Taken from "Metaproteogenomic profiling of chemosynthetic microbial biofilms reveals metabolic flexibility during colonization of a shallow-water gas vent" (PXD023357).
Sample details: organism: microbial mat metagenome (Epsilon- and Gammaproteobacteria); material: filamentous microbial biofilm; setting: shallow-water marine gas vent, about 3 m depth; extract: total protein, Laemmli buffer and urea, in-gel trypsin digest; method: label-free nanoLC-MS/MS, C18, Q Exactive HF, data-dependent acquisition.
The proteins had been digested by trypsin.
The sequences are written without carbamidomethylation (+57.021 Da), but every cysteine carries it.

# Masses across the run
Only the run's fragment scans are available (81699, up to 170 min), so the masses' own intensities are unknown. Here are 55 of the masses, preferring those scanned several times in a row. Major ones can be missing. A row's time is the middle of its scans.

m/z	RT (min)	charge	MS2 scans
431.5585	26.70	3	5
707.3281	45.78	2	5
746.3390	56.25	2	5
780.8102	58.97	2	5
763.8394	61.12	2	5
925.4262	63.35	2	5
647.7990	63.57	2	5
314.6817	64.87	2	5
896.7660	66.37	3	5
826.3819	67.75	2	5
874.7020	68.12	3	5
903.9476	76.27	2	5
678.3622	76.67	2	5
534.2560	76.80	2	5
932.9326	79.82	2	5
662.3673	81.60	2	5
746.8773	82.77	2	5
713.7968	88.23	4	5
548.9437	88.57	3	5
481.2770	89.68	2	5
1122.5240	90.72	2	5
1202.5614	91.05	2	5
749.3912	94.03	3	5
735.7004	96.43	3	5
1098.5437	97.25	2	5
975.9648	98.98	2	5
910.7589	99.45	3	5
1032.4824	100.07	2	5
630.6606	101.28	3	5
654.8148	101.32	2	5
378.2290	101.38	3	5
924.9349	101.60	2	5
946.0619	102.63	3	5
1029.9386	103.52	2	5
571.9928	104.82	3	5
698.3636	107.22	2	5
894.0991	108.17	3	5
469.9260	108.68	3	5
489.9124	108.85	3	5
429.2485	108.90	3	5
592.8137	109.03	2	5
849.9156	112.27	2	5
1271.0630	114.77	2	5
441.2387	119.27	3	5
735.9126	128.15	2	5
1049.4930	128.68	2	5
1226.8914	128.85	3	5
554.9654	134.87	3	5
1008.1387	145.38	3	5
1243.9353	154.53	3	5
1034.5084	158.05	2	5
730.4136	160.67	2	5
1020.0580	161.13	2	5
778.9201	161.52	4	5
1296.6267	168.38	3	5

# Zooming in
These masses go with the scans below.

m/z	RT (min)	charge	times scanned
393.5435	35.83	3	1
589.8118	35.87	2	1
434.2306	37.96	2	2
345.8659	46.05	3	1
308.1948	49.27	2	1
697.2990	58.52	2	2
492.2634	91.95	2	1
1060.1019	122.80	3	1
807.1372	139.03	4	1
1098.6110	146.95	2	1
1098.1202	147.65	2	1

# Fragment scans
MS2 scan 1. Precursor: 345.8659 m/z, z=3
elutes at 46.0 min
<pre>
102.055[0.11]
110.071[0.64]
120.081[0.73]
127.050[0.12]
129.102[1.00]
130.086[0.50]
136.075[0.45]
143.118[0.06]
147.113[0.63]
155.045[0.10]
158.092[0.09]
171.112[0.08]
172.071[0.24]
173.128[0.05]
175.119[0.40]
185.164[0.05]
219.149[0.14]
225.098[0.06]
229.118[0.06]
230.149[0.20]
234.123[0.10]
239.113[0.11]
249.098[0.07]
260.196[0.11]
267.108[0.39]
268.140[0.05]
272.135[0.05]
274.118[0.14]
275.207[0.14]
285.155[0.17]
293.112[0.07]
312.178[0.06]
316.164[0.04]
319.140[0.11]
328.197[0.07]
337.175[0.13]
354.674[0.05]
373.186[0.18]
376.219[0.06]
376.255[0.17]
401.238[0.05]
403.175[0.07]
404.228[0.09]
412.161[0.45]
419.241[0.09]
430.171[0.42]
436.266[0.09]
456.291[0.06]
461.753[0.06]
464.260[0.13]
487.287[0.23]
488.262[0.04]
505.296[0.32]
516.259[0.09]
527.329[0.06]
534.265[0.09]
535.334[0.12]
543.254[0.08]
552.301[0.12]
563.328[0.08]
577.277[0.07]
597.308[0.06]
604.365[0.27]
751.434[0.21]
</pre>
Fragment ions: immonium E = 102.055, immonium F = 120.081, y(1)-H2O = 129.102, y(1)-NH3 = 130.086, a(2) = 143.118, y(1) = 147.113, b(2) = 171.112, y(2) = 275.207, b(3) = 285.155, internal GNF = 319.140, y(6)(2+) = 376.219, y(3) = 376.255, y(8)(2+) = 461.753, y(4)-H2O = 487.287, y(4) = 505.296, y(5) = 604.365, y(6) = 751.434
Plausible peptides:
- IGNFVETKK, 0.99

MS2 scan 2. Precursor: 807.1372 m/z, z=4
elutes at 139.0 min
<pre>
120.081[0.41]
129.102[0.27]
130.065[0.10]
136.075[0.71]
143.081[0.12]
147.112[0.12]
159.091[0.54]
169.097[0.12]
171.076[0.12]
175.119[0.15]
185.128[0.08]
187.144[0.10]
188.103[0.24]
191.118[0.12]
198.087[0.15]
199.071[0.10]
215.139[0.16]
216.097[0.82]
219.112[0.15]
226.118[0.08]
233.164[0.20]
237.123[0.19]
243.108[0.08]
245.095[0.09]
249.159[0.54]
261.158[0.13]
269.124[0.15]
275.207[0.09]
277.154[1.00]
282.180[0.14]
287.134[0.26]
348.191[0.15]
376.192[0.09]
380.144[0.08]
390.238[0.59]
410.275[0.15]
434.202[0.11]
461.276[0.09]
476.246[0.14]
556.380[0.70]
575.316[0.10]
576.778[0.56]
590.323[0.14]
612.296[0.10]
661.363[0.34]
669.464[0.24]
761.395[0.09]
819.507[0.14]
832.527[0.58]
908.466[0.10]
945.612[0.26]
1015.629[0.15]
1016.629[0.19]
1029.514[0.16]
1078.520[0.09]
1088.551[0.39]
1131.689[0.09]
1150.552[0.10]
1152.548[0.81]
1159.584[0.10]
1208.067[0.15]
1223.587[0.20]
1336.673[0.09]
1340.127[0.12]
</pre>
Fragment ions: immonium F = 120.081, y(1)-H2O = 129.102, immonium Y = 136.075, y(1) = 147.112, immonium W = 159.091, a(2) = 188.103, b(2)-H2O = 198.087, b(2)-NH3 = 199.071, b(2) = 216.097, b(3)-H2O = 269.124, y(2) = 275.207, internal LPA = 282.180, b(3) = 287.134, internal TYD = 380.144, internal LYL = 390.238, internal PALK = 410.275, b(4) = 434.202, y(5) = 556.380, y(6) = 669.464, y(7) = 832.527, y(8) = 945.612, y(9) = 1131.689, y(19)(2+) = 1150.552, y(20)(2+) = 1208.067, y(22)(2+) = 1340.127
Plausible peptides:
- NTAFLTYDYDDSSKDDDQWLYLPALKK, 0.99

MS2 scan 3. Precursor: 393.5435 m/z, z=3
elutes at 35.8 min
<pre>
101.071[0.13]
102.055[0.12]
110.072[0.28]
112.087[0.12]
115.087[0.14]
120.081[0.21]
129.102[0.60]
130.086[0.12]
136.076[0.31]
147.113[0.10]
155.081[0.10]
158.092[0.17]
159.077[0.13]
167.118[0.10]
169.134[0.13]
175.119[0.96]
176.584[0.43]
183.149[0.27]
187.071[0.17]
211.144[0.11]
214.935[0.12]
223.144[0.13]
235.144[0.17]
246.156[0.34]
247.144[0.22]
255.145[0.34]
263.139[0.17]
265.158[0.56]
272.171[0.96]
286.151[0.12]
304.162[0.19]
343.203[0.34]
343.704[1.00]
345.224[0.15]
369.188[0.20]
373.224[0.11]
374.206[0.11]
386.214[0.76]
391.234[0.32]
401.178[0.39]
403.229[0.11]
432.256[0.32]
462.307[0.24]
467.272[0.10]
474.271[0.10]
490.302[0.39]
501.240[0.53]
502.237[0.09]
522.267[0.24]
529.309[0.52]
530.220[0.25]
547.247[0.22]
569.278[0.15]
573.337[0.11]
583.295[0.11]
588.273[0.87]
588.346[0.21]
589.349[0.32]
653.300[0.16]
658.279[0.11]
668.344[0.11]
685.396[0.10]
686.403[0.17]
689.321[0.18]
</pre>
Fragment ions: immonium R-NH3 = 112.087, immonium Y = 136.076, y(1)-NH3 = 158.092, y(1) = 175.119, b(2)-NH3 = 211.144, y(2)-NH3 = 255.145, y(2) = 272.171, y(3)-NH3 = 369.188, b(3)-H2O = 373.224, b(3)-NH3 = 374.206, y(3) = 386.214, b(3) = 391.234, a(4) = 462.307, b(4) = 490.302, y(4) = 501.240, b(5)-H2O = 573.337, y(5) = 588.273, y(6) = 689.321
Plausible peptides:
- KVYVTSDNPR, 0.99

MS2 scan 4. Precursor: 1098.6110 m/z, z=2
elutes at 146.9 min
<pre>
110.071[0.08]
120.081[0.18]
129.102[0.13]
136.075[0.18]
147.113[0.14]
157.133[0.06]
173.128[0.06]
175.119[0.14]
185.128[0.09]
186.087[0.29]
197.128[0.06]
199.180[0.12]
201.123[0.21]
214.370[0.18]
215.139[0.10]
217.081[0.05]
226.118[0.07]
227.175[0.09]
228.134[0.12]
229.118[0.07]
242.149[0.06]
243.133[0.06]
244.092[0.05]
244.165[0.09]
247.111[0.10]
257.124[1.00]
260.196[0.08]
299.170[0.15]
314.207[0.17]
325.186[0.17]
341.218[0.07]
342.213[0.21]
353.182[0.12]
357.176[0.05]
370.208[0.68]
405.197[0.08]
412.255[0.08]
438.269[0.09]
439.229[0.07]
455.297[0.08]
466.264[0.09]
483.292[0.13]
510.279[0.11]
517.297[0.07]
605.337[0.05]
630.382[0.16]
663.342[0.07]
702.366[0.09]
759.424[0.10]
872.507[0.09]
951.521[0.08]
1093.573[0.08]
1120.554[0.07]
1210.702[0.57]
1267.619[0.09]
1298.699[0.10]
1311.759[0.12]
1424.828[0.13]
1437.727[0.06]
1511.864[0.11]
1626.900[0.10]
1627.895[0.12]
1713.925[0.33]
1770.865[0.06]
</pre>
Fragment ions: y(1)-H2O = 129.102, y(1) = 147.113, internal AL-CO = 157.133, internal IS-CO = 173.128, internal AL = 185.128, b(2) = 186.087, internal LT-H2O = 197.128, internal LI-CO = 199.180, internal IS = 201.123, internal LT = 215.139, internal PQ = 226.118, internal LI = 227.175, internal QL = 242.149, internal LE = 243.133, b(3) = 257.124, y(2) = 260.196, internal NAL = 299.170, internal LIS = 314.207, a(4) = 342.213, b(4)-NH3 = 353.182, b(4) = 370.208, internal NALI = 412.255, a(5) = 455.297, b(5)-NH3 = 466.264, b(5) = 483.292, y(4) = 517.297, y(5) = 630.382, y(6) = 759.424, y(7) = 872.507, y(10) = 1210.702, y(11) = 1311.759, y(12) = 1424.828, y(13) = 1511.864, y(14) = 1626.900, y(14) isotope = 1627.895, y(15) = 1713.925
Plausible peptides:
- ANALISN[Deamidated]SLTPQLLELEQIK, 0.98

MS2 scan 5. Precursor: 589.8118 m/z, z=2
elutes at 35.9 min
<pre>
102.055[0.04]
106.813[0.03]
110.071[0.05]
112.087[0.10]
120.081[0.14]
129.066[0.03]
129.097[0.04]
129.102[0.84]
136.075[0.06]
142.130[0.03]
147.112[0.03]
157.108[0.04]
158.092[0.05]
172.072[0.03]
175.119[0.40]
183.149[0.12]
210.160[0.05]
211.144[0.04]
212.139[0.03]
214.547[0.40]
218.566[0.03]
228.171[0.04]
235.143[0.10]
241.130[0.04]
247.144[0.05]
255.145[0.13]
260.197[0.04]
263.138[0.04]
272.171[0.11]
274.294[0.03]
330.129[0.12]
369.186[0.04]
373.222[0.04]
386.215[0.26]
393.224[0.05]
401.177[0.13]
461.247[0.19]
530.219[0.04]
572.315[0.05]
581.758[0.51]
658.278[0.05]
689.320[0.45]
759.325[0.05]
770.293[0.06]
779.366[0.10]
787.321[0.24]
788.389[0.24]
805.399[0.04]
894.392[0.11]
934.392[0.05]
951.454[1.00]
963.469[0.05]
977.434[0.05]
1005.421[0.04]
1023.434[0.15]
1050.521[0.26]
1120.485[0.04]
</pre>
Same neutral mass as scan 3, at another charge and at about the same time. Recurring here: scan 3's y(1), y(2), y(3) and y(6).
Fragment ions: immonium R-NH3 = 112.087, immonium Y = 136.075, y(1)-H2O = 157.108, y(1)-NH3 = 158.092, y(1) = 175.119, b(2)-H2O = 210.160, b(2)-NH3 = 211.144, b(2) = 228.171, internal VY-CO = 235.143, y(2)-NH3 = 255.145, internal VY = 263.138, y(2) = 272.171, y(3)-NH3 = 369.186, b(3)-H2O = 373.222, y(3) = 386.215, y(6) = 689.320, y(7) = 788.389, y(8) = 951.454, y(9) = 1050.521
Plausible peptides:
- KVYVTSDNPR, 0.99
Another precursor seems to contribute: REDEQEFAR (2+), giving y(3) = 393.224, b(3) = 401.177, b(4) = 530.219, b(5) = 658.278, y(6) = 779.366, b(6) = 787.321, y(7) = 894.392, b(7) = 934.392, b(8) = 1005.421, y(8) = 1023.434

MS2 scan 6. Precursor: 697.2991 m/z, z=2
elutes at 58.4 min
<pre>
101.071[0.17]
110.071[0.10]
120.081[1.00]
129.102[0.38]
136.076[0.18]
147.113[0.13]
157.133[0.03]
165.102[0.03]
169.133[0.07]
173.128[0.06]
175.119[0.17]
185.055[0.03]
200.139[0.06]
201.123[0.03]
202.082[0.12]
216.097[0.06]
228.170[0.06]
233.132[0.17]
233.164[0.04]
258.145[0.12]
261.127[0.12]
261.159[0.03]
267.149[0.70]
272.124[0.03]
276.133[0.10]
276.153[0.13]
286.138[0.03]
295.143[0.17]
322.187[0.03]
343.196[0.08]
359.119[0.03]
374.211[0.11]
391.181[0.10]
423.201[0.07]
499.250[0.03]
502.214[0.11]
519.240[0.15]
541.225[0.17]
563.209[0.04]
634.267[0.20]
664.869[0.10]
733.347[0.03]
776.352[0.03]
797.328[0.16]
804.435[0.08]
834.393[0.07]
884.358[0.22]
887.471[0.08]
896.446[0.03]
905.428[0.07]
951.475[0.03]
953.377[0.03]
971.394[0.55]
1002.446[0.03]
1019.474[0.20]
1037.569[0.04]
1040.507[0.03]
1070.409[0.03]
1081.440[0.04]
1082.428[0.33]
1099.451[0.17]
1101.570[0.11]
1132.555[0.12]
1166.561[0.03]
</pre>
Fragment ions: immonium Q = 101.071, immonium F = 120.081, y(1)-H2O = 129.102, immonium Y = 136.076, y(1) = 147.113, internal QS = 216.097, y(2)-H2O = 258.145, a(2) = 267.149, internal FQ = 276.133, y(2) = 276.153, b(2) = 295.143, internal DQD = 359.119, y(3) = 391.181, b(3) = 423.201, y(4)-NH3 = 502.214, y(4) = 519.240, y(9)-H2O(2+) = 541.225, y(5) = 634.267, y(6) = 797.328, y(7) = 884.358, y(8)-H2O = 953.377, y(8) = 971.394, y(9)-H2O = 1081.440, y(9)-NH3 = 1082.428, y(9) = 1099.451
Plausible peptides:
- FFQSSYDQDEK, 0.99

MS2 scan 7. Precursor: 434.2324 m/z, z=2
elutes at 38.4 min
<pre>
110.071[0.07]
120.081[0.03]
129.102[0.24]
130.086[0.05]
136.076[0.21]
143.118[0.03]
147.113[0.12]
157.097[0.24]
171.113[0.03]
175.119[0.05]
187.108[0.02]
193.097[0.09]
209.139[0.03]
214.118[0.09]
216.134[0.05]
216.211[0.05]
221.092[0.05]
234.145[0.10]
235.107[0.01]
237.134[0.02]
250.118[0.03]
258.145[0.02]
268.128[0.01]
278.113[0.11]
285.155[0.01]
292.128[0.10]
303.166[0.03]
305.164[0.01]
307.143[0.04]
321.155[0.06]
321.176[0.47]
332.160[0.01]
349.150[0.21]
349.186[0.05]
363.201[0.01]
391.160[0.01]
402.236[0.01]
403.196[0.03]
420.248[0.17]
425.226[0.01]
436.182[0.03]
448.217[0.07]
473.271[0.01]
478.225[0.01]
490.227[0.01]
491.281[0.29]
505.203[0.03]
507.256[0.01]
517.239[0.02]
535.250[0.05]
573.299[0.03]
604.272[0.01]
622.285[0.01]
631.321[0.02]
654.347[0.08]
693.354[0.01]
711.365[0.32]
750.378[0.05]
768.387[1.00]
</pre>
Fragment ions: a(2) = 129.102, y(1)-NH3 = 130.086, immonium Y = 136.076, internal AV-CO = 143.118, y(1) = 147.113, b(2) = 157.097, internal AV = 171.113, internal VS = 187.108, internal GY-CO = 193.097, b(3) = 214.118, y(2)-H2O = 216.134, internal GY = 221.092, y(2) = 234.145, internal YA = 235.107, internal AVS = 258.145, internal GGY = 278.113, internal GYA = 292.128, y(3)-H2O = 303.166, y(3) = 321.176, internal GGYA = 349.150, y(4)-H2O = 402.236, y(4) = 420.248, precursor-H2O(2+) = 425.226, b(5) = 448.217, y(5)-H2O = 473.271, y(5) = 491.281, y(6) = 654.347, y(7)-H2O = 693.354, y(7) = 711.365, y(8)-H2O = 750.378, y(8) = 768.387
Plausible peptides:
- VGGYAVSSK, 0.99

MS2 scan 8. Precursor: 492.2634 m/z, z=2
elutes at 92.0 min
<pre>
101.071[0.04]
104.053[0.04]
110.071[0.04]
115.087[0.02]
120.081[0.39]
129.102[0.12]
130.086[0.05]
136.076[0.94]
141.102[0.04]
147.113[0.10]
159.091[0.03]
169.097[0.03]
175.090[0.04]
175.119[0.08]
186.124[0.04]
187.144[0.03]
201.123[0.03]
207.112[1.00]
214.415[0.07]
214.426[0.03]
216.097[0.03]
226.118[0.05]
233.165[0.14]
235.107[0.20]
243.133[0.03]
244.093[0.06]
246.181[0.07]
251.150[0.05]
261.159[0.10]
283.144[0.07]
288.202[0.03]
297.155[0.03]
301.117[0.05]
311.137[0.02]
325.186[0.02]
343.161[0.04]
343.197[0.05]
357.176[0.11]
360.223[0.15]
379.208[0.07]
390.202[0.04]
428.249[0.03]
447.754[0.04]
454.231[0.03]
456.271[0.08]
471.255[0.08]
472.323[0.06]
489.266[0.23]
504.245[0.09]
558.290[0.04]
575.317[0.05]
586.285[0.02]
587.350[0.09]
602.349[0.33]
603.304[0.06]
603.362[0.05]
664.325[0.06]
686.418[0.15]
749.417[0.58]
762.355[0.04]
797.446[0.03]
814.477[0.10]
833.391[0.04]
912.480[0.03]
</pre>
Fragment ions: immonium F = 120.081, y(1)-H2O = 129.102, y(1)-NH3 = 130.086, immonium Y = 136.076, y(1) = 147.113, a(2) = 207.112, internal EN-CO = 216.097, internal FL-CO = 233.165, b(2) = 235.107, internal LE = 243.133, internal EN = 244.093, y(2) = 246.181, internal FL = 261.159, internal YF-CO = 283.144, internal YF = 311.137, internal ENV = 343.161, y(3)-NH3 = 343.197, internal LEN = 357.176, y(3) = 360.223, internal FLE = 390.202, y(4)-H2O = 471.255, y(4) = 489.266, internal FLEN = 504.245, y(5) = 602.349, y(6) = 749.417, y(7) = 912.480
Plausible peptides:
- AYFLENVK, 0.99

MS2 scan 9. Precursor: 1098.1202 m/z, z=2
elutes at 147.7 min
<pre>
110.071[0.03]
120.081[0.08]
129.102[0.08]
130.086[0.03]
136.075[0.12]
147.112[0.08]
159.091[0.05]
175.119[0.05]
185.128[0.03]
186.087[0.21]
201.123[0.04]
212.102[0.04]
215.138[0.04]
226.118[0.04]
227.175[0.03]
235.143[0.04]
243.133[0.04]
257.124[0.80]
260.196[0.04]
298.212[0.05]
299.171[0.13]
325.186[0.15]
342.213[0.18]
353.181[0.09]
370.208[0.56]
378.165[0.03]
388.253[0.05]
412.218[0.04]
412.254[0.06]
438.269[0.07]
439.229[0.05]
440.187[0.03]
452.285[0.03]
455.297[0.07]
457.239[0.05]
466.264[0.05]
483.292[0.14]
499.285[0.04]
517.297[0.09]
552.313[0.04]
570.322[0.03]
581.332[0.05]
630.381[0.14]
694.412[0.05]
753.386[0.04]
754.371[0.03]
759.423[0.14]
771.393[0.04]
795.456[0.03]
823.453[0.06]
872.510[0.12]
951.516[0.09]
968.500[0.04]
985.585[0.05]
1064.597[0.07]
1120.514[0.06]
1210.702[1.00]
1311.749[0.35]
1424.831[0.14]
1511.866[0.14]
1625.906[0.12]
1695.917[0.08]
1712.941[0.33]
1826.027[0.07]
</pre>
Against scan 4, this peptide measures about 0.98 Da lighter. The peaks in common include that scan's y(4), y(5), y(6), y(7), y(10), y(11), y(12) and y(13). Moved by the same mass: that scan's y(14) to 1625.906, y(15) to 1712.941.
Fragment ions: y(1)-H2O = 129.102, y(1)-NH3 = 130.086, y(1) = 147.112, internal AL = 185.128, b(2) = 186.087, internal IS = 201.123, internal LT = 215.138, internal PQ = 226.118, internal LI = 227.175, internal LE = 243.133, b(3) = 257.124, y(2) = 260.196, internal ALI = 298.212, internal NAL = 299.171, a(4) = 342.213, b(4)-NH3 = 353.181, b(4) = 370.208, y(3) = 388.253, internal NALI = 412.254, internal PQLL = 452.285, a(5) = 455.297, b(5)-NH3 = 466.264, b(5) = 483.292, y(4)-H2O = 499.285, y(4) = 517.297, b(6)-H2O = 552.313, b(6) = 570.322, internal PQLLE = 581.332, y(5) = 630.381, internal PQLLEL = 694.412, b(8)-H2O = 753.386, b(8)-NH3 = 754.371, y(6) = 759.423, b(8) = 771.393, y(7) = 872.510, b(10)-NH3 = 968.500, y(8) = 985.585, y(10) = 1210.702, y(11) = 1311.749, y(12) = 1424.831, y(13) = 1511.866, y(14) = 1625.906, y(15)-NH3 = 1695.917, y(15) = 1712.941, y(16) = 1826.027
Plausible peptides:
- ANALISNSLTPQLLELEQIK, 0.99

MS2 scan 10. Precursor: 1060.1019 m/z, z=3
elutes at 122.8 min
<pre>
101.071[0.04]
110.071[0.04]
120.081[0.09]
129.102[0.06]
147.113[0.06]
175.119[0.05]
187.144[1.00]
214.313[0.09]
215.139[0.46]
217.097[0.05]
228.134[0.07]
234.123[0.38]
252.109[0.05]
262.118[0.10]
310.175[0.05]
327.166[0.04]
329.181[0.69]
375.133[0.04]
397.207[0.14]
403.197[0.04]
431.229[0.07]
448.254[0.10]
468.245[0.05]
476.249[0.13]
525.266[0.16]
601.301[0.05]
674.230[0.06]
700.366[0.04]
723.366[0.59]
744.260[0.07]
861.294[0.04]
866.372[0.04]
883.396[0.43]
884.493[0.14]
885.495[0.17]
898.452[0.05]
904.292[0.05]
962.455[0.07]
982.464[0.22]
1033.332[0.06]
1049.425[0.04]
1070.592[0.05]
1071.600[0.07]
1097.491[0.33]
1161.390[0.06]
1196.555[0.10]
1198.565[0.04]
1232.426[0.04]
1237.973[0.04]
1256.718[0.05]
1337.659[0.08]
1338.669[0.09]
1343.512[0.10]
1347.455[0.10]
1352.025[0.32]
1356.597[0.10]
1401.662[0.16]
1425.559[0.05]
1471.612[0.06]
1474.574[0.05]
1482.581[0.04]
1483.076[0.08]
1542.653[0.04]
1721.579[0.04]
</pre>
Fragment ions: immonium Q = 101.071, immonium H = 110.071, immonium F = 120.081, y(1)-H2O = 129.102, y(1) = 147.113, a(2) = 187.144, b(2) = 215.139, internal IN = 228.134, internal NF-CO = 234.123, internal NH = 252.109, internal NF = 262.118, y(2) = 310.175, internal PTGA = 327.166, b(3) = 329.181, internal DCV = 375.133, y(3) = 397.207, a(4) = 448.254, y(4) = 468.245, b(4) = 476.249, y(5) = 525.266, y(7) = 723.366, y(8)-NH3 = 866.372, y(8) = 883.396, y(9) = 982.464, y(10) = 1097.491, y(11) = 1196.555, y(12) = 1356.597, b(25)-H2O(2+) = 1425.559, y(13) = 1471.612, y(14) = 1542.653
Plausible peptides:
- TINFPM[Oxidation]SCNHCEQADCVDVCPTGASYK at M+1, 0.60
- TINFPM[Oxidation]SCNHCEQ[Deamidated]ADCVDVCPTGASYK, 0.20
- TINFPM[Oxidation]SCN[Deamidated]HCEQADCVDVCPTGASYK, 0.15
Either deamidation, or the instrument picked a heavier isotope.

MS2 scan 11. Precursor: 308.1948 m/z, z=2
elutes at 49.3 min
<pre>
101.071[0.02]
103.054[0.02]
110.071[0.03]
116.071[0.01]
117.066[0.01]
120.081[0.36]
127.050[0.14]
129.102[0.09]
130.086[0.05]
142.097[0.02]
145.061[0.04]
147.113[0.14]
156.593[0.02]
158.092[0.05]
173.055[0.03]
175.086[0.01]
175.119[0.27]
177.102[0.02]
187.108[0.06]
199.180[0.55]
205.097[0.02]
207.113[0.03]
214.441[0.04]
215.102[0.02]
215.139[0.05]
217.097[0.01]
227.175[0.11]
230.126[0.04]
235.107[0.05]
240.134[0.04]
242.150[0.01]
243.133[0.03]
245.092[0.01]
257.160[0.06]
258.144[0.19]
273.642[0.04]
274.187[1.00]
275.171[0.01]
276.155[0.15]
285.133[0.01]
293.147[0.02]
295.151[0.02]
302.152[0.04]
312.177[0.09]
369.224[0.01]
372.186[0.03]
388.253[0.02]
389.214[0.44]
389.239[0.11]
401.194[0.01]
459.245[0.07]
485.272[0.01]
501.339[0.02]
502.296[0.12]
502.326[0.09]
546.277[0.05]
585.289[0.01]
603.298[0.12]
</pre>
Fragment ions: nothing assigned
Plausible peptides: none found

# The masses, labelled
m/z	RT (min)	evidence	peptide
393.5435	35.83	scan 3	KVYVTSDNPR
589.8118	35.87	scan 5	KVYVTSDNPR
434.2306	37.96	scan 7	VGGYAVSSK
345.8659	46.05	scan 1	IGNFVETKK
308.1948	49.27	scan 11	unknown
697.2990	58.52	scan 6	FFQSSYDQDEK
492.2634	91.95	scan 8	AYFLENVK
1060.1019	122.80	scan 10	TINFPM[Oxidation]SCNHCEQADCVDVCPTGASYK at M+1 (uncertain)
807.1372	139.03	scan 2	NTAFLTYDYDDSSKDDDQWLYLPALKK
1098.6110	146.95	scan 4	ANALISN[Deamidated]SLTPQLLELEQIK
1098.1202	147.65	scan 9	ANALISNSLTPQLLELEQIK